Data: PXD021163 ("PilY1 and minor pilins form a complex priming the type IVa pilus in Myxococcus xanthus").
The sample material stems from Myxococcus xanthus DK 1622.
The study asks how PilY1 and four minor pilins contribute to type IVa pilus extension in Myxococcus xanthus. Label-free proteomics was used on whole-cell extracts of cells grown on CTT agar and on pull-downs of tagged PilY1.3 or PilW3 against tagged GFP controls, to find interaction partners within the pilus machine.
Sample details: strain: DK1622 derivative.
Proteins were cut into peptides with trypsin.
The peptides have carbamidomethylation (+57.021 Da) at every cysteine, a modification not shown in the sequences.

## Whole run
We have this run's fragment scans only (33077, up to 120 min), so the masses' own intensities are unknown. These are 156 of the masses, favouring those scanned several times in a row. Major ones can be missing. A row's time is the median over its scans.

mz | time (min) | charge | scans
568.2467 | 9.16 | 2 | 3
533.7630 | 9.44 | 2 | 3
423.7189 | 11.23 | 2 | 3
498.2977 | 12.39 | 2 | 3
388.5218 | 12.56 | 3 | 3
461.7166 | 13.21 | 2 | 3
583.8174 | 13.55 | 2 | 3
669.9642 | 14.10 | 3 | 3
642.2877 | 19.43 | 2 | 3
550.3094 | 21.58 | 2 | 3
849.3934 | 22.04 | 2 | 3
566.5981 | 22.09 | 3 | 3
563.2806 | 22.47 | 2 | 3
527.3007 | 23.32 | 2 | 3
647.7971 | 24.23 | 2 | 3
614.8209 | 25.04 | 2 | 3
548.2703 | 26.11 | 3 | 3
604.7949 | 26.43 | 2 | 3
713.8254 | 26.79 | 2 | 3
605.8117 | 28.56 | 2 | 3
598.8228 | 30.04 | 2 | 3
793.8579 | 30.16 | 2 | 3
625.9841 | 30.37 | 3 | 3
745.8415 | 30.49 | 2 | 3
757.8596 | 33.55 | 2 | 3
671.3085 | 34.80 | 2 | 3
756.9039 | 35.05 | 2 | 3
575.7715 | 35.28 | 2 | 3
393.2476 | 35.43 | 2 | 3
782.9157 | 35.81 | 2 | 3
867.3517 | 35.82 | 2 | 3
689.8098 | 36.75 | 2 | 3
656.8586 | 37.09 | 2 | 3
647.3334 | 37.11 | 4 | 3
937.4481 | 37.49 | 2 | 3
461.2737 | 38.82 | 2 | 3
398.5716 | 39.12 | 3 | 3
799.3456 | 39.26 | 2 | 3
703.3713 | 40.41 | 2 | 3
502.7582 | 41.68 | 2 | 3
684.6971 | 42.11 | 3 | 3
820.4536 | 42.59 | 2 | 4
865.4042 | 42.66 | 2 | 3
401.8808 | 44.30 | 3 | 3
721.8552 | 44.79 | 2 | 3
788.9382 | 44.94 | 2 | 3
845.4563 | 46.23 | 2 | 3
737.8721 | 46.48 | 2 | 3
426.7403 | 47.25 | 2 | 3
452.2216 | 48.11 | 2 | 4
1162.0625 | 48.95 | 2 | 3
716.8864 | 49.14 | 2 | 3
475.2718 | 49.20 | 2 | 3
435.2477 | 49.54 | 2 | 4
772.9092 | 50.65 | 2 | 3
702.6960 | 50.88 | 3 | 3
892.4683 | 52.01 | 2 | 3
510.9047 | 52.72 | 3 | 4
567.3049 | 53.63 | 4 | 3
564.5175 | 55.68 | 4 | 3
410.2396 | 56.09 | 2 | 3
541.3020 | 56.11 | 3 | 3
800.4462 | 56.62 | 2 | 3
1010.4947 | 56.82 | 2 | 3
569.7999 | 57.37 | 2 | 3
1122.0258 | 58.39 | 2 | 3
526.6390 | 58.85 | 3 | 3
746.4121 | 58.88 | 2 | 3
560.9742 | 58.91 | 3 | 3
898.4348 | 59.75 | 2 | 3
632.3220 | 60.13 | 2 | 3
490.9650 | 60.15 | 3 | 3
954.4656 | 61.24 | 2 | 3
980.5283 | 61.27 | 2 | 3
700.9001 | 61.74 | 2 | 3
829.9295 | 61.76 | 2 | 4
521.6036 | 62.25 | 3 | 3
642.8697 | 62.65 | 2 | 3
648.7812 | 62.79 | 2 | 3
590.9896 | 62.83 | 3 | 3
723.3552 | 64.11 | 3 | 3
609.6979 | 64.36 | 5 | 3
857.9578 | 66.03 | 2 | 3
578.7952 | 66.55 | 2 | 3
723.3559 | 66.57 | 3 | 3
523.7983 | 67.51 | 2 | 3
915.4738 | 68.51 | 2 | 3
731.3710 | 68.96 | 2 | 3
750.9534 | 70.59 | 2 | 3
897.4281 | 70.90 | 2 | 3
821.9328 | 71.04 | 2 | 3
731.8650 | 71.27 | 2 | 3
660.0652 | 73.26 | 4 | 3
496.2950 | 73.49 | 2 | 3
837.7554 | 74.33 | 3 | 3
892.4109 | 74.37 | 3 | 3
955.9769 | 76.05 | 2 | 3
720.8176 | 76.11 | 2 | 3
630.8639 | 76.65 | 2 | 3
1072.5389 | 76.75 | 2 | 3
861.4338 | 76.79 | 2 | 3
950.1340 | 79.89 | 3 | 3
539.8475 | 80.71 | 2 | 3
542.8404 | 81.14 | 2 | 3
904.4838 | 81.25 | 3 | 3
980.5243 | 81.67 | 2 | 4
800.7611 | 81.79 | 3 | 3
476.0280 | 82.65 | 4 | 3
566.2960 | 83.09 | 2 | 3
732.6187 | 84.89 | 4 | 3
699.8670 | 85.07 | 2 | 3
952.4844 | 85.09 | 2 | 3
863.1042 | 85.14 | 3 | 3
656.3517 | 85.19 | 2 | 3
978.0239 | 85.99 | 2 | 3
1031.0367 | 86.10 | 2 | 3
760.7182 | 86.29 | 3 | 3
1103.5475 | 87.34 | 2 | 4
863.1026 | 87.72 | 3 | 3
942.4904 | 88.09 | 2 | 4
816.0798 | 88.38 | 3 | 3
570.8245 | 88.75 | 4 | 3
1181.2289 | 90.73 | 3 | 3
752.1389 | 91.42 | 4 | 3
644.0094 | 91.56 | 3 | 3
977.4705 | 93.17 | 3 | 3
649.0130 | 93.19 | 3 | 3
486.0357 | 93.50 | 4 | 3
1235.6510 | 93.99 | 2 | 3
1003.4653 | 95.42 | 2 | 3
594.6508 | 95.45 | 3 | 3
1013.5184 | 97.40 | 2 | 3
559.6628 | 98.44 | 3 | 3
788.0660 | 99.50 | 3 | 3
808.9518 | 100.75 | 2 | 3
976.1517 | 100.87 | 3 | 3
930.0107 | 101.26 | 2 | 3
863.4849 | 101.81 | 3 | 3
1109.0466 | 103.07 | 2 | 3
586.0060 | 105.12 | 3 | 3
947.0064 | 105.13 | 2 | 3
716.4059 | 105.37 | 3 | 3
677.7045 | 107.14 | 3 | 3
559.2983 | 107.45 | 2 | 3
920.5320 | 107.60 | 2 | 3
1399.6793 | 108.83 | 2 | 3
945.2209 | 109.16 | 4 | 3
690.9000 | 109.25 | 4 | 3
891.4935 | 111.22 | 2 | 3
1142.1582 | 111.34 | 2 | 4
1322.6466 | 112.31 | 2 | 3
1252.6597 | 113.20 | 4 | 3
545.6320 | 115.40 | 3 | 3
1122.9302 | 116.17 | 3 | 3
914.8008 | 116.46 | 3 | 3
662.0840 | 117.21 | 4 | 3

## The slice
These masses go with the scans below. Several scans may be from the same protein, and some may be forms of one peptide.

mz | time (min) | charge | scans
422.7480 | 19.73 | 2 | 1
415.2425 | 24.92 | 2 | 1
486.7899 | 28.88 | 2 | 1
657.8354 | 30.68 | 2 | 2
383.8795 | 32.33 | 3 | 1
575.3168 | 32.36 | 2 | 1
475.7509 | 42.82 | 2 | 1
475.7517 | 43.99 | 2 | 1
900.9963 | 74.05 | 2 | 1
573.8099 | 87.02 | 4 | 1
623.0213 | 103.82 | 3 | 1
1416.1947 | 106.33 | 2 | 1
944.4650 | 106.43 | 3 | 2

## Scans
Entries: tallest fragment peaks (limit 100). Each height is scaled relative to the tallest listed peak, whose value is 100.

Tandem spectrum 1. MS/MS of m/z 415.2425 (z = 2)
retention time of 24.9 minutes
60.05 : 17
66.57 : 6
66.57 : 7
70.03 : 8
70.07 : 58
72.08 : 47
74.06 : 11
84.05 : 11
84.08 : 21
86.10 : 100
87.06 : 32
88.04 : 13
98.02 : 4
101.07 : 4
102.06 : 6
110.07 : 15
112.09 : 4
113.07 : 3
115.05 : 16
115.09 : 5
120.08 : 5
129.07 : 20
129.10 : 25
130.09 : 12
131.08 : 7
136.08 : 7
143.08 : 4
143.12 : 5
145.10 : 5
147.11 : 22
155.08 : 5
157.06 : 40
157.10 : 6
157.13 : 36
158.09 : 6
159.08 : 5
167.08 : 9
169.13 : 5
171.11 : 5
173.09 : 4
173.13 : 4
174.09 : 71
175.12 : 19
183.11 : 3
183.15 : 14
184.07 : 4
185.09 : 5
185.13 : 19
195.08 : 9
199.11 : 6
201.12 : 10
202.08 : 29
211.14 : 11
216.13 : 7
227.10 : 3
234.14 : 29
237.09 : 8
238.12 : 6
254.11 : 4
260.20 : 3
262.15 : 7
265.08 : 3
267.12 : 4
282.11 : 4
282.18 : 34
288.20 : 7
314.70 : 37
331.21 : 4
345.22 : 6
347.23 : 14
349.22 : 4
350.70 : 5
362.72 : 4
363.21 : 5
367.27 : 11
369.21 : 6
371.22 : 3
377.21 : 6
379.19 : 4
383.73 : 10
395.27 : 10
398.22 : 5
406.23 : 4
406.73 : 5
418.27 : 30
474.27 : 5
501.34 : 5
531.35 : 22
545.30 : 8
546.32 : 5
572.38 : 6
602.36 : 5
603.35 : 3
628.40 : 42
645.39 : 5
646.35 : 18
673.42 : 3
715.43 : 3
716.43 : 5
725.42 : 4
Peptide call: NSPLAISK (very high, 99%)
Interpreted peaks: imm(S) (60.05); imm(P) (70.07); imm(K-NH3) (84.08); imm(L/I) (86.10); a1+ (87.06); y1-H2O+ (129.10); y1-NH3+ (130.09); y1+ (147.11); int SP-CO (157.10); int SP-H2O (167.08); a2+ (174.09); int PL-CO (183.15); b2-H2O+ (184.07); int SP (185.09); y4-NH3++ (201.12); b2+ (202.08); int PL (211.14); y2-H2O+ (216.13); y2+ (234.14); b3-NH3+ (282.11); int PLA (282.18); y6++ (314.70); y3+ (347.23); y7-H2O++ (349.22); int SPLA (369.21); int PLAI (395.27); precursor-H2O++ (406.23); precursor-NH3++ (406.73); y4+ (418.27); y5+ (531.35); y6+ (628.40); y7+ (715.43)
Likely interfering peptide: ALTAEGIR/2 at m/z 415.74, with y1+ (175.12); b2+ (185.13); y2+ (288.20); y3+ (345.22); y4+ (474.27); y5+ (545.30); y6+ (646.35)

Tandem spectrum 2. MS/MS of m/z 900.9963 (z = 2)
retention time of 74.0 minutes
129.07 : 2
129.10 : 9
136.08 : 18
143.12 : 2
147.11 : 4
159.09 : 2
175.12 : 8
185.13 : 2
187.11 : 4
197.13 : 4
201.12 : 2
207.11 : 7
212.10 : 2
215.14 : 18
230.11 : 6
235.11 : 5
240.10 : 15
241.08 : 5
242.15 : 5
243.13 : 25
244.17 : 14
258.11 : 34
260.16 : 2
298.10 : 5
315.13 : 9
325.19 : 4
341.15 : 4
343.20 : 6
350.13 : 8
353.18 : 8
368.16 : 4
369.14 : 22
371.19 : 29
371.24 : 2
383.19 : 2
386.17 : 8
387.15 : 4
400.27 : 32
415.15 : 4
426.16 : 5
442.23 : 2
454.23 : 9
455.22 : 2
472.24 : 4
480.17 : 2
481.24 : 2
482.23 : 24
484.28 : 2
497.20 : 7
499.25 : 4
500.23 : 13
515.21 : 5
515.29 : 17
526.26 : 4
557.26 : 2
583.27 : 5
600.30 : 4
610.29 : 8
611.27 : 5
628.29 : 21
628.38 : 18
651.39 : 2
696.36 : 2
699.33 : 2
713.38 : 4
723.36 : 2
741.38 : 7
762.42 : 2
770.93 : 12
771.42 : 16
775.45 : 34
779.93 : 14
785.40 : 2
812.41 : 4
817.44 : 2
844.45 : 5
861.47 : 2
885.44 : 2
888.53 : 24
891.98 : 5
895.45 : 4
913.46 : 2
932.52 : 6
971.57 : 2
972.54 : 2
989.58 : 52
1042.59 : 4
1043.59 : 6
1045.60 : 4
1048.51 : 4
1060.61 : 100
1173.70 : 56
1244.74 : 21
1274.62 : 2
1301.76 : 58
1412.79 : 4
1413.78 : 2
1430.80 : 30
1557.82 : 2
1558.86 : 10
Peptide call: LEQEGAIATLFIDRPK (very high, 99%)
Interpreted peaks: int GA (129.07); y1-H2O+ (129.10); y1+ (147.11); int AI (185.13); a2+ (215.14); int EQ-CO (230.11); int EQ-H2O (240.10); int GAI (242.15); b2+ (243.13); y2+ (244.17); int EQ (258.11); int QEG (315.13); a3+ (343.20); b3-H2O+ (353.18); int EQE-H2O (369.14); b3+ (371.19); int QEGA (386.17); int EQE (387.15); y3+ (400.27); a4+ (472.24); b4-H2O+ (482.23); b4+ (500.23); y4+ (515.29); a6+ (600.30); b6-H2O+ (610.29); b6-NH3+ (611.27); b6+ (628.29); y5+ (628.38); y12++ (651.39); b7+ (741.38); y14-H2O++ (770.93); y14-NH3++ (771.42); y6+ (775.45); y14++ (779.93); b8+ (812.41); y15++ (844.45); y7+ (888.53); precursor-H2O++ (891.98); b9-H2O+ (895.45); b9+ (913.46); y8-H2O+ (971.57); y8-NH3+ (972.54); y8+ (989.58); y9-NH3+ (1043.59); y9+ (1060.61); y10+ (1173.70); y11+ (1244.74); y12+ (1301.76); y13-H2O+ (1412.79); y13-NH3+ (1413.78); y13+ (1430.80); b14+ (1557.82); y14+ (1558.86)

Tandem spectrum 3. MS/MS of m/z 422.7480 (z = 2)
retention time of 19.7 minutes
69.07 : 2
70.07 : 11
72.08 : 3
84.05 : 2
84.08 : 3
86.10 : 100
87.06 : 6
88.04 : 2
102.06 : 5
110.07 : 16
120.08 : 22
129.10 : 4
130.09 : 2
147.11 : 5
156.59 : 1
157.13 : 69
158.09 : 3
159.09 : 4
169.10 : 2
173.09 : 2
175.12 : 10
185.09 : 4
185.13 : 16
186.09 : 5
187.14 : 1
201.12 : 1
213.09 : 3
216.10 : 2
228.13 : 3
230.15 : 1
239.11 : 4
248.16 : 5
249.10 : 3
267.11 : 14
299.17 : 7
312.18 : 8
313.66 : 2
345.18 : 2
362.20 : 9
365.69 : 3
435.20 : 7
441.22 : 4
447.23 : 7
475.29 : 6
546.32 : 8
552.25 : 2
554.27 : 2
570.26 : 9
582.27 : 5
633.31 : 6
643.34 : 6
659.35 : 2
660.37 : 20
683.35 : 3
Peptide call: ALNALNTK (very high, 99%)
Interpreted peaks: imm(K-NH3) (84.08); imm(L/I) (86.10); imm(N) (87.06); y1-H2O+ (129.10); y1-NH3+ (130.09); y1+ (147.11); a2+ (157.13); int NA-CO (158.09); b2+ (185.13); int NA (186.09); int NT (216.10); int LN (228.13); y2-H2O+ (230.15); y2+ (248.16); b3+ (299.17); y3-NH3+ (345.18); y3+ (362.20); y4+ (475.29); y5+ (546.32); y6-NH3+ (643.34); y6+ (660.37)
Likely interfering peptide: HEPAFIEEHR/3 at m/z 422.21, with y1+ (175.12); b2+ (267.11); y2+ (312.18); b4+ (435.20); y3+ (441.22); y4+ (570.26); b5+ (582.27); y5+ (683.35)

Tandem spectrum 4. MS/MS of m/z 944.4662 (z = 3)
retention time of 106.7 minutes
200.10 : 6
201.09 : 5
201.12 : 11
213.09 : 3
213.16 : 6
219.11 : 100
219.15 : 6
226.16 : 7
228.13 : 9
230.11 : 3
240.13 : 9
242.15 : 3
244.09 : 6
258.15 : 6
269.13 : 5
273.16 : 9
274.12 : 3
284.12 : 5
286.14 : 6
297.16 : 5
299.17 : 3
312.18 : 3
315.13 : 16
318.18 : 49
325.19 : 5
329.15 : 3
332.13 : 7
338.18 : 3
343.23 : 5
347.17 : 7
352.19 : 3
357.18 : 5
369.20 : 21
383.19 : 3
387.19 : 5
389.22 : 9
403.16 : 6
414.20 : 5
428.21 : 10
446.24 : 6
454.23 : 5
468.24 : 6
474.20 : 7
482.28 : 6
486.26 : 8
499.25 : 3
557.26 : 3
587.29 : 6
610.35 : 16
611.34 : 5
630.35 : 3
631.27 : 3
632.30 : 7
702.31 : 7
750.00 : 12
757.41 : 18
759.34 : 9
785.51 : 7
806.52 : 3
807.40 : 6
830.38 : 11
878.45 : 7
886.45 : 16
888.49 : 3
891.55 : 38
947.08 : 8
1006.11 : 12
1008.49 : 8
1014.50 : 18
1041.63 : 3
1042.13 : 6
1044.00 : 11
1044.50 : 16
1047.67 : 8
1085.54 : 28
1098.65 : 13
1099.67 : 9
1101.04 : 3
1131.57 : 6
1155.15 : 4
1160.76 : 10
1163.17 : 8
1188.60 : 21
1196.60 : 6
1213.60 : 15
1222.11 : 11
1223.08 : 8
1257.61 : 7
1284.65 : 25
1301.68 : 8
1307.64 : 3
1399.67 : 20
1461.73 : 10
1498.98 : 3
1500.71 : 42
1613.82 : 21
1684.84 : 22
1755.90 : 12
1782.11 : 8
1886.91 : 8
Peptide call: AFVAGADIAEMAALTDAQAQEFGALGHR (very high, 99%)
Interpreted peaks: int AQ (200.10); int AE (201.09); b2+ (219.11); int VAG (228.13); int GAL (242.15); int GAD (244.09); int MAA (274.12); y6-NH3++ (297.16); int VAGA (299.17); y2+ (312.18); int DAQ (315.13); b3+ (318.18); int AQE (329.15); int AEM (332.13); int GADI (357.18); y3+ (369.20); b4+ (389.22); int AEMA (403.16); b5+ (446.24); y4+ (482.28); y9-NH3++ (499.25); y6+ (610.35); b7+ (632.30); y7+ (757.41); y15++ (807.40); y17++ (878.45); y8+ (886.45); y19++ (1008.49); y9+ (1014.50); y20++ (1044.00); y20++ isotope (1044.50); y10+ (1085.54); y11-NH3+ (1196.60); y11+ (1213.60); y24++ (1222.11); y25++ (1257.61); y12+ (1284.65); y13+ (1399.67); y14+ (1500.71); y15+ (1613.82); y16+ (1684.84); y17+ (1755.90); y18+ (1886.91)

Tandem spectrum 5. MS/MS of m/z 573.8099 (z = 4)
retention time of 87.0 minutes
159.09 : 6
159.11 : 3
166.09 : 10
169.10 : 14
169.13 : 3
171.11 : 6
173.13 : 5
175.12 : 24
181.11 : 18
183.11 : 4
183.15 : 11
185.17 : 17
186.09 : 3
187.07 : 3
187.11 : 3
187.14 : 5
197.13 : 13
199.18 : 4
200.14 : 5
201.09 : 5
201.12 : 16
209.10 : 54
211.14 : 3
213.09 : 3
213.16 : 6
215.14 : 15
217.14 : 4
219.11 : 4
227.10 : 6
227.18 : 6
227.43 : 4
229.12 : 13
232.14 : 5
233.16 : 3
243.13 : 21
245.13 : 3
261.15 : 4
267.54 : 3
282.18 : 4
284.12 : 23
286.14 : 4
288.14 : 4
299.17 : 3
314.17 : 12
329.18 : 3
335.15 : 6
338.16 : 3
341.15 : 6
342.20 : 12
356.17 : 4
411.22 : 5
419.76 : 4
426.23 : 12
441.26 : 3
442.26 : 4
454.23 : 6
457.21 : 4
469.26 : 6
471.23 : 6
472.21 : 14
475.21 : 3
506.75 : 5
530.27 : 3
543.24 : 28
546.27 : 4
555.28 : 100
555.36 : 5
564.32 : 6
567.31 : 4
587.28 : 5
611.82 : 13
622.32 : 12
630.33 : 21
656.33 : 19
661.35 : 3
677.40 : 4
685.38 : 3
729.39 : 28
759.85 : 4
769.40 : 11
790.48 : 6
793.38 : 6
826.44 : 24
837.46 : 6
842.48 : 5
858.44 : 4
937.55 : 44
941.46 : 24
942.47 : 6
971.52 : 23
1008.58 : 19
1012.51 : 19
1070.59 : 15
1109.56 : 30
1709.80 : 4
Peptide call: AKEIGMVLEVLPADGLLAHCR (very high, 99%)
Interpreted peaks: int PA (169.10); int IG (171.11); y1+ (175.12); int AH-CO (181.11); b2-NH3+ (183.11); int LP-CO (183.15); int VL-CO (185.17); int AD (187.07); int LL-CO (199.18); b2+ (200.14); int EV-CO (201.12); int AH (209.10); int LP (211.14); int VL (213.16); int EI-CO (215.14); int LL (227.18); int EV (229.12); int EI (243.13); int LPA (282.18); int PAD (284.12); int DGL (286.14); int GMV (288.14); b3+ (329.18); y2+ (335.15); int PADG (341.15); int VLE (342.20); b4+ (442.26); int PADGL (454.23); y8++ (471.23); y3+ (472.21); y9++ (506.75); y4+ (543.24); y10-H2O++ (546.27); y10++ (555.28); int PADGLL (567.31); y11++ (611.82); b6+ (630.33); y5+ (656.33); y12++ (661.35); b7+ (729.39); y7+ (826.44); b8+ (842.48); y8+ (941.46); b9+ (971.52); y9+ (1012.51); b10+ (1070.59); y10+ (1109.56)

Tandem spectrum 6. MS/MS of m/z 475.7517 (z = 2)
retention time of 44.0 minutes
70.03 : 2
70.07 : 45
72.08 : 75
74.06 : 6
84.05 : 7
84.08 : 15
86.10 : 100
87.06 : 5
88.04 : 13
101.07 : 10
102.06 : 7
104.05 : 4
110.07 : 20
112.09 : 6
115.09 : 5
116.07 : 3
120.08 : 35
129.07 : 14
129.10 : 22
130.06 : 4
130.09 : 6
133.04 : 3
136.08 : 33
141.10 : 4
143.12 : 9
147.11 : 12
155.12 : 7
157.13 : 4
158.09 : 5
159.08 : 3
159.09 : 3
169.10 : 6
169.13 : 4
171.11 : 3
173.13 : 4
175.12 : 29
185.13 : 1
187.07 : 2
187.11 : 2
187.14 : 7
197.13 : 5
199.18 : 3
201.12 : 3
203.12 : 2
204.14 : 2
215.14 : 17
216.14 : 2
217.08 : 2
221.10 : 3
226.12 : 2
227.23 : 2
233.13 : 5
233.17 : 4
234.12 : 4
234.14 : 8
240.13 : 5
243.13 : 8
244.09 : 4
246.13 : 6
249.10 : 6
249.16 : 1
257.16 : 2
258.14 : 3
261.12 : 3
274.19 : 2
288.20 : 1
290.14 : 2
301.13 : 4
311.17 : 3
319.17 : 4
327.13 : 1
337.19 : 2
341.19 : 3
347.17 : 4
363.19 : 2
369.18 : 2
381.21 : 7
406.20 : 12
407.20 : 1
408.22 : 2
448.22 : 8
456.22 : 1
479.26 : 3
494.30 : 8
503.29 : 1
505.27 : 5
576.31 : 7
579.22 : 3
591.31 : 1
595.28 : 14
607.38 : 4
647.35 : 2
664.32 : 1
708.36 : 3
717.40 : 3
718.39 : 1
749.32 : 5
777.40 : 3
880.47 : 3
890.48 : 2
Peptide call: ELIFTGDR (very high, 99%)
Interpreted peaks: imm(T) (74.06); imm(E-H2O) (84.05); imm(L/I) (86.10); imm(D) (88.04); a1+ (102.06); imm(R-NH3) (112.09); imm(F) (120.08); y1-NH3+ (158.09); y1+ (175.12); a2+ (215.14); b2+ (243.13); y2+ (290.14); y3+ (347.17); y4+ (448.22); b4+ (503.29); y5+ (595.28); y6+ (708.36)
Likely interfering peptide: AGDTILFSK/2 at m/z 476.26, with b2+ (129.07); y1+ (147.11); y2+ (234.14); b3+ (244.09); y3+ (381.21); y4+ (494.30); y5+ (607.38); y8+ (880.47)

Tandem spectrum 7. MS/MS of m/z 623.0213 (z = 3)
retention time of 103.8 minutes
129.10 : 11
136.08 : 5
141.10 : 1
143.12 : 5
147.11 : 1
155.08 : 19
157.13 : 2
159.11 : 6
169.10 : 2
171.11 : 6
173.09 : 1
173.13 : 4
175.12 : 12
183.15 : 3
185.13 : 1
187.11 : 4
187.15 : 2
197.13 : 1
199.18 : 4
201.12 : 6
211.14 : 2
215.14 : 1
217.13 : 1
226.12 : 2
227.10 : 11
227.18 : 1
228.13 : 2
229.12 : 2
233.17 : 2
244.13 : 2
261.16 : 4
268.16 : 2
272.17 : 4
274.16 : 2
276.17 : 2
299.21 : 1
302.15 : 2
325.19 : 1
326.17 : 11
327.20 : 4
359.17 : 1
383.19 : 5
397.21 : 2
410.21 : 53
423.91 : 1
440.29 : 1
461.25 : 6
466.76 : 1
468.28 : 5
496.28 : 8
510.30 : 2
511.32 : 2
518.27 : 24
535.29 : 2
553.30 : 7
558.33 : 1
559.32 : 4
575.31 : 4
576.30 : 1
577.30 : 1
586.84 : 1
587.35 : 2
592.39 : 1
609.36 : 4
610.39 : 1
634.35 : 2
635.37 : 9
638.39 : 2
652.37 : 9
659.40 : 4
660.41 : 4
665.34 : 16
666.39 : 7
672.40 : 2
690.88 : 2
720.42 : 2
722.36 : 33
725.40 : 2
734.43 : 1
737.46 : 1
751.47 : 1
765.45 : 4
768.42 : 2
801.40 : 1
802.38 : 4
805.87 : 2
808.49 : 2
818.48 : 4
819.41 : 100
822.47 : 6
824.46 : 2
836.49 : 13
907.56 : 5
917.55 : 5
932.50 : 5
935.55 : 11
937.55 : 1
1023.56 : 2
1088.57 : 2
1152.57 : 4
Peptide call: LGLPEVGLGVIPGFGGTQR (very high, 99%)
Interpreted peaks: a2+ (143.12); int PG (155.08); b2+ (171.11); y1+ (175.12); int LP-CO (183.15); int EV-CO (201.12); int LP (211.14); int PE (227.10); int GLG (228.13); int EV (229.12); int GLP (268.16); int PGF (302.15); int PEV (326.17); int VGLG (327.20); int PGFG (359.17); int PEVG (383.19); int GLPE (397.21); y8++ (410.21); y4+ (461.25); int PEVGL (496.28); b5+ (510.30); y5+ (518.27); int PEVGLG (553.30); b6+ (609.36); a7+ (638.39); y6+ (665.34); b7+ (666.39); y7+ (722.36); y8-H2O+ (801.40); y8-NH3+ (802.38); a9+ (808.49); b9-H2O+ (818.48); y8+ (819.41); b9+ (836.49); a10+ (907.56); b10-H2O+ (917.55); y9+ (932.50); b10+ (935.55); y11+ (1088.57)

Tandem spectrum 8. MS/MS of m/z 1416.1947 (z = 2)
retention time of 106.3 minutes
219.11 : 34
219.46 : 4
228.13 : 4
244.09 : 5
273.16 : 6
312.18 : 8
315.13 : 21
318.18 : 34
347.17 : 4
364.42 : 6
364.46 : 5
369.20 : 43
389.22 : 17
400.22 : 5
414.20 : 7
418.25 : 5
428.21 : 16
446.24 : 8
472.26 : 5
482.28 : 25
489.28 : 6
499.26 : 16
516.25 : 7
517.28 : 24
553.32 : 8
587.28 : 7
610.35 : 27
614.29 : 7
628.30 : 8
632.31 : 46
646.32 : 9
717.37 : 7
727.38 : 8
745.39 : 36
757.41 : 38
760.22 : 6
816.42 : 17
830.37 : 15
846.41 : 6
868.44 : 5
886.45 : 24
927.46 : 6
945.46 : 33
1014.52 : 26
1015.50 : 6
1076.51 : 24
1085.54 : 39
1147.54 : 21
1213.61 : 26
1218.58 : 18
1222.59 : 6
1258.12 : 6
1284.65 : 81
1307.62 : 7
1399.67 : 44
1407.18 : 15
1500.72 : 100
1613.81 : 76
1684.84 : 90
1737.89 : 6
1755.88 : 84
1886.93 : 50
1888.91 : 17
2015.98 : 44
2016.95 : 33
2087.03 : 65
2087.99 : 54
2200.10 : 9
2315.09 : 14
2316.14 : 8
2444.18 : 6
The same neutral mass as scan 4, in a different charge state and at about the same time. Recurring here: that scan's y11+, y12+, y13+, y14+, y15+, y16+, y17+ and y18+.
Peptide call: AFVAGADIAEMAALTDAQAQEFGALGHR (very high, 99%)
Interpreted peaks: b2+ (219.11); int VAG (228.13); int GAD (244.09); y2+ (312.18); int DAQ (315.13); b3+ (318.18); y3+ (369.20); b4+ (389.22); a5+ (418.25); b5+ (446.24); y4+ (482.28); a6+ (489.28); b6+ (517.28); y5+ (553.32); y6+ (610.35); b7-H2O+ (614.29); b7+ (632.31); b8-H2O+ (727.38); b8+ (745.39); y7+ (757.41); b9+ (816.42); y8-H2O+ (868.44); y8+ (886.45); b10-H2O+ (927.46); b10+ (945.46); y9+ (1014.52); b11+ (1076.51); y10+ (1085.54); b12+ (1147.54); y11+ (1213.61); b13+ (1218.58); y12+ (1284.65); y13+ (1399.67); precursor-H2O++ (1407.18); y14+ (1500.72); y15+ (1613.81); y16+ (1684.84); y17-H2O+ (1737.89); y17+ (1755.88); y18+ (1886.93); y19+ (2015.98); y20+ (2087.03); y21+ (2200.10); y22+ (2315.09)

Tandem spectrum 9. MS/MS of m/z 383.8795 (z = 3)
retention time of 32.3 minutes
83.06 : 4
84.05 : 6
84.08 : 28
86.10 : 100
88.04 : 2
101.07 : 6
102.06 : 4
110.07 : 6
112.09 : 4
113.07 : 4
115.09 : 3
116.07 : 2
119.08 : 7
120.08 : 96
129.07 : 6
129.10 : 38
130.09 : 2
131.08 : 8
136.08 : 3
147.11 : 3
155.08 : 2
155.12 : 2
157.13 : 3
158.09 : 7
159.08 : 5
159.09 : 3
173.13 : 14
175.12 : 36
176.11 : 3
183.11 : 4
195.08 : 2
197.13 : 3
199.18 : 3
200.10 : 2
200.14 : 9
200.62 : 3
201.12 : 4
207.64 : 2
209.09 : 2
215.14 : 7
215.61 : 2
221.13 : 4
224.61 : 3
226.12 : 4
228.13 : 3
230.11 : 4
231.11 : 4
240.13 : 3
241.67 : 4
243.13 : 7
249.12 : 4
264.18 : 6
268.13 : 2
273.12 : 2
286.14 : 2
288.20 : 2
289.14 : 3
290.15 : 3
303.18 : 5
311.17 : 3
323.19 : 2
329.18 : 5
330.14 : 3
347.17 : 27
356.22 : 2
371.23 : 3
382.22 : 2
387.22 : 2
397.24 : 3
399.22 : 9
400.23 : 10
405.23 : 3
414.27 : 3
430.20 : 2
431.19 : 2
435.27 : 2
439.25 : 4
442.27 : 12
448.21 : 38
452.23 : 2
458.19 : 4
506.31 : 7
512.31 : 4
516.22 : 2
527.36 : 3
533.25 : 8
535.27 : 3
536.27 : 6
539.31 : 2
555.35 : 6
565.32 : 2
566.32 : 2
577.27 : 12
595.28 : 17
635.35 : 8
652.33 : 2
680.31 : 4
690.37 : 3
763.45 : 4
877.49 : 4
Relative to scan 6, the neutral mass is about 199.13 Da heavier. Shared peaks include that scan's y1+, y2+, y3+, y4+ and y5+. Shifted by that mass: scan 6's b2+ to 442.27 (b4+ here).
Peptide call: AKELIFTGDR (very high, 99%)
Interpreted peaks: imm(E-H2O) (84.05); imm(K-NH3) (84.08); imm(L/I) (86.10); imm(D) (88.04); imm(E) (102.06); imm(R-NH3) (112.09); imm(F) (120.08); int TG-CO (131.08); y1-NH3+ (158.09); int TG (159.08); y1+ (175.12); b2-NH3+ (183.11); b2+ (200.14); int EL-CO (215.14); y4-H2O++ (215.61); int FT-CO (221.13); y4++ (224.61); int FT-H2O (231.11); int EL (243.13); int FT (249.12); y2-NH3+ (273.12); y5-H2O++ (289.14); y2+ (290.15); b3-H2O+ (311.17); b3+ (329.18); y3-NH3+ (330.14); y3+ (347.17); int ELI (356.22); int KEL (371.23); a4+ (414.27); y4-H2O+ (430.20); y4-NH3+ (431.19); b4+ (442.27); y4+ (448.21); a5+ (527.36); b5+ (555.35); y5-H2O+ (577.27); y5+ (595.28)

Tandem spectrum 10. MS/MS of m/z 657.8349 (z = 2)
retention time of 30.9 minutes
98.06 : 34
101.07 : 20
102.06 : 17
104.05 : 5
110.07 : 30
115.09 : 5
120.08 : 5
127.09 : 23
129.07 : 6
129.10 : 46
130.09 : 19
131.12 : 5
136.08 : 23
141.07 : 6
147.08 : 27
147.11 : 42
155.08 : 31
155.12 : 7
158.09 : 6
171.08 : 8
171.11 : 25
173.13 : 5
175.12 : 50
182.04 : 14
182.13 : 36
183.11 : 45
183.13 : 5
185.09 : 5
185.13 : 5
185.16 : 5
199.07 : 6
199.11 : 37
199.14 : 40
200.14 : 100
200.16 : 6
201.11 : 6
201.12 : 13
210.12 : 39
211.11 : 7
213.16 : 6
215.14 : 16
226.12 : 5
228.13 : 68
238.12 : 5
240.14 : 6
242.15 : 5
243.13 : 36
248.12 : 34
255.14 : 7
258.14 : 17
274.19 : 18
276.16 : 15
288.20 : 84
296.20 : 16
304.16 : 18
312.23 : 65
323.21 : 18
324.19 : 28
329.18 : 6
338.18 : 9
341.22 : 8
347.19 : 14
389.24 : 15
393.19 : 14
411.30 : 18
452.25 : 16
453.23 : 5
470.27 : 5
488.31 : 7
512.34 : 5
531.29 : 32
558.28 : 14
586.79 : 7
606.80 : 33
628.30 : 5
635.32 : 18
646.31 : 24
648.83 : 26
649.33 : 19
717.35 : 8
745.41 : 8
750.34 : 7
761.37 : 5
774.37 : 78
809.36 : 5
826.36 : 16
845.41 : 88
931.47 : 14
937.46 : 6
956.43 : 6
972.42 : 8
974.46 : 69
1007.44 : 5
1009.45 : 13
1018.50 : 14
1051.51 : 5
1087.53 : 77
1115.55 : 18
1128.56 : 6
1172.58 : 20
Peptide call: QVIEAGADQDLR (very high, 99%)
Interpreted peaks: a1+ (101.07); imm(E) (102.06); int AG (129.07); y1-NH3+ (158.09); y1+ (175.12); int VI-CO (185.16); a2+ (200.14); b2-H2O+ (210.12); b2-NH3+ (211.11); int VI (213.16); int IE-CO (215.14); b2+ (228.13); int IE (243.13); y2+ (288.20); b3-H2O+ (323.21); b3-NH3+ (324.19); b3+ (341.22); b4-H2O+ (452.25); b4-NH3+ (453.23); y4+ (531.29); y5-H2O+ (628.30); y5+ (646.31); precursor-H2O++ (648.83); precursor-NH3++ (649.33); y6+ (717.35); y7+ (774.37); y8+ (845.41); y9+ (974.46); b10-H2O+ (1009.45); y10+ (1087.53)

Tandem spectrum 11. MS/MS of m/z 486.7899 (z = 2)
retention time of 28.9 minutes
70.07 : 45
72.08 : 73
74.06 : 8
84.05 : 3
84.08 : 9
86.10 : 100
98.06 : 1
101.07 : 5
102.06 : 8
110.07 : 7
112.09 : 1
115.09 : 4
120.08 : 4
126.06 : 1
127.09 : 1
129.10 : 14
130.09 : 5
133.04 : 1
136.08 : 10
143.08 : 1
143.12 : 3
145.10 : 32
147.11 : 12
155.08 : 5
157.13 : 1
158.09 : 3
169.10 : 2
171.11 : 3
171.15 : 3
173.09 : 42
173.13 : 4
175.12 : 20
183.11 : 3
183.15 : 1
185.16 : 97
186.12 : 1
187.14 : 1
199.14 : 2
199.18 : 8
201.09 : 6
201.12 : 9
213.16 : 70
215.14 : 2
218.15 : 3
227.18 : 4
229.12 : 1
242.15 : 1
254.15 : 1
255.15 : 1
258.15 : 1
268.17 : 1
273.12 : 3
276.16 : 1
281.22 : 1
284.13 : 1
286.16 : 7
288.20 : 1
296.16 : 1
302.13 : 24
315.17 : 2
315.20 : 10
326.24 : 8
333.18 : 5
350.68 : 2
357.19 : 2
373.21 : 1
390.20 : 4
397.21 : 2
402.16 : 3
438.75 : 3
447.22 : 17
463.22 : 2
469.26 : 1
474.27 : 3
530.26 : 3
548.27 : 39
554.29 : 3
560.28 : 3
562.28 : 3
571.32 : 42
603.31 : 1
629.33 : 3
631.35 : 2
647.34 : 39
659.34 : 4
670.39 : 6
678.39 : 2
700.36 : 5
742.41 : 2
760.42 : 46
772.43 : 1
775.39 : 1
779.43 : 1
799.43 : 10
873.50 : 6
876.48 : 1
Peptide call: VLIVTGGGEK (very high, 99%)
Interpreted peaks: imm(V) (72.08); imm(T) (74.06); imm(E-H2O) (84.05); imm(K-NH3) (84.08); imm(L/I) (86.10); imm(E) (102.06); y1-H2O+ (129.10); y1-NH3+ (130.09); y1+ (147.11); int VT-CO (173.13); int VT-H2O (183.11); a2+ (185.16); int LI-CO (199.18); int VT (201.12); b2+ (213.16); int LI (227.18); y2-H2O+ (258.15); int TGGG (273.12); y2+ (276.16); y3-H2O+ (315.17); b3+ (326.24); y3+ (333.18); y4+ (390.20); y5+ (447.22); y6-H2O+ (530.26); y6+ (548.27); y7-H2O+ (629.33); y7+ (647.34); y8-H2O+ (742.41); y8+ (760.42); y9+ (873.50)

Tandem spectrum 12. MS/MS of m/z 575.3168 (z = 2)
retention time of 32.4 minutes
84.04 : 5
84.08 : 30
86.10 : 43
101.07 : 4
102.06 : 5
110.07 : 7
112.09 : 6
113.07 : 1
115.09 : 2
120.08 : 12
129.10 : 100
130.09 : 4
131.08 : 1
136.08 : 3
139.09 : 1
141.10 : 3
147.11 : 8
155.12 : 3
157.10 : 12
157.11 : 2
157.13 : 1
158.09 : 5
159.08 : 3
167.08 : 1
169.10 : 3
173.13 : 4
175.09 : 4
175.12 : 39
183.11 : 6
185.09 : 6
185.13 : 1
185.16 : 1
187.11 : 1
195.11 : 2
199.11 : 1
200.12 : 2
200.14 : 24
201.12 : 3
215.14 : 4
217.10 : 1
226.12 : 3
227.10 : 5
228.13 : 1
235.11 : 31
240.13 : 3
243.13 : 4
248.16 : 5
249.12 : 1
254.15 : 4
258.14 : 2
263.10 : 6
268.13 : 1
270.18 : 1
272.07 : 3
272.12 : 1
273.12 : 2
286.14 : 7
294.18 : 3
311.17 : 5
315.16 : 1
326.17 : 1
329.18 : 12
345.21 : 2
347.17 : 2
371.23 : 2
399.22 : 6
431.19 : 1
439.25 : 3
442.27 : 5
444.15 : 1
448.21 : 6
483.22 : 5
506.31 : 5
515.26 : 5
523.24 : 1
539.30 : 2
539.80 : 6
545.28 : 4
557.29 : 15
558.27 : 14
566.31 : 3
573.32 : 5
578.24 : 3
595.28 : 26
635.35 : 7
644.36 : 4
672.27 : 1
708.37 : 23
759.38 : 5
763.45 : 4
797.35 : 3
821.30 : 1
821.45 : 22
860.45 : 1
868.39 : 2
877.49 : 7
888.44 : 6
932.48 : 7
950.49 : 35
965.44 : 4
Same neutral mass as scan 9, in a different charge state and at about the same time. Shared peaks include scan 9's b2+, b3+, b4+, y1+, y3+, y4+ and y5+.
Peptide call: AKELIFTGDR (very high, 99%)
Interpreted peaks: imm(E-H2O) (84.04); imm(K-NH3) (84.08); imm(L/I) (86.10); imm(E) (102.06); imm(R-NH3) (112.09); imm(F) (120.08); y1-H2O+ (157.11); y1-NH3+ (158.09); y1+ (175.12); b2-NH3+ (183.11); b2+ (200.14); b3-H2O+ (311.17); b3+ (329.18); y3+ (347.17); int KEL (371.23); y4-NH3+ (431.19); b4+ (442.27); y4+ (448.21); y9++ (539.80); precursor-H2O++ (566.31); y5+ (595.28); y6+ (708.37); y7+ (821.45); y8-H2O+ (932.48); y8+ (950.49)

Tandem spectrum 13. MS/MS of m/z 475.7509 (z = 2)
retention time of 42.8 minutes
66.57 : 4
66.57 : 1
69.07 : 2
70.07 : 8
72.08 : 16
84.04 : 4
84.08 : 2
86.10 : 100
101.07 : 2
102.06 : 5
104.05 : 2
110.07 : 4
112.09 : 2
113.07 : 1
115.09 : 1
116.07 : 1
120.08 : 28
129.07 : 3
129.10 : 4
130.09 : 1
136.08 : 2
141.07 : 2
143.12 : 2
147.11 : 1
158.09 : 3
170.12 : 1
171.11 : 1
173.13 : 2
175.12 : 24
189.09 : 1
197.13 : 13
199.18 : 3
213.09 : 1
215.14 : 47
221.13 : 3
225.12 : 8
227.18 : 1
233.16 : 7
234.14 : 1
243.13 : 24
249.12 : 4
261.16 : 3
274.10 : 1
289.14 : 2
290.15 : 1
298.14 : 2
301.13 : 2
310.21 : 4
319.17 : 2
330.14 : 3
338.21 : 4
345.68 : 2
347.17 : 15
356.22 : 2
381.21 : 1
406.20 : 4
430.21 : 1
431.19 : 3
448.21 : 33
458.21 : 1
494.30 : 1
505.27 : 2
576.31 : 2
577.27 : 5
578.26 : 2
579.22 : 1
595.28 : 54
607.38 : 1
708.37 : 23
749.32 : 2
The same precursor as scan 6. Recurring here: scan 6's b2+, y1+, y2+, y3+, y4+, y5+ and y6+.
Peptide call: ELIFTGDR (very high, 99%)
Interpreted peaks: imm(E-H2O) (84.04); imm(L/I) (86.10); a1+ (102.06); imm(R-NH3) (112.09); imm(F) (120.08); y1-NH3+ (158.09); y1+ (175.12); int LI-CO (199.18); a2+ (215.14); int FT-CO (221.13); b2-H2O+ (225.12); int LI (227.18); int IF-CO (233.16); b2+ (243.13); int FT (249.12); int IF (261.16); int TGD (274.10); y5-H2O++ (289.14); y2+ (290.15); y5++ (298.14); y3-NH3+ (330.14); b3-H2O+ (338.21); y6-H2O++ (345.68); y3+ (347.17); b3+ (356.22); y4-H2O+ (430.21); y4-NH3+ (431.19); y4+ (448.21); y5-H2O+ (577.27); y5-NH3+ (578.26); y5+ (595.28); y6+ (708.37)
Likely interfering peptide: HYYDIGVAVSGSR/3 at m/z 475.24, with b2+ (301.13); y3+ (319.17); y4+ (406.20); y5+ (505.27); y6+ (576.31); b4+ (579.22)

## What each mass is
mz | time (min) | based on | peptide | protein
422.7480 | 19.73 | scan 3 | ALNALNTK | crt
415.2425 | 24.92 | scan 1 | NSPLAISK | crt
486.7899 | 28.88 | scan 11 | VLIVTGGGEK | crt
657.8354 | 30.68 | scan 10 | QVIEAGADQDLR | crt
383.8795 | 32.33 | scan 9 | AKELIFTGDR | crt
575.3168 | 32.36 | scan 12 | AKELIFTGDR | crt
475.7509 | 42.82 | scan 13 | ELIFTGDR | crt
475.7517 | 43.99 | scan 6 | ELIFTGDR | crt
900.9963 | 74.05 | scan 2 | LEQEGAIATLFIDRPK | crt
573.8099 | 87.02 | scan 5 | AKEIGMVLEVLPADGLLAHCR | crt
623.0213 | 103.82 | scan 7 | LGLPEVGLGVIPGFGGTQR | crt
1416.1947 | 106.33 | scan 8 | AFVAGADIAEMAALTDAQAQEFGALGHR | crt
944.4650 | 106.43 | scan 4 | AFVAGADIAEMAALTDAQAQEFGALGHR | crt

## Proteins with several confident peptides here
- Scans 1, 2, 3, 4, 5, 6, 7, 8, 9, 10, 11, 12 and 13: 10 peptides of 3-hydroxybutyryl-CoA dehydratase (crt, Q1D5U2). These scans cover residues 8-31, 49-86, 128-146, 156-165, 171-191, 200-207 and 210-221 of its 258 residues.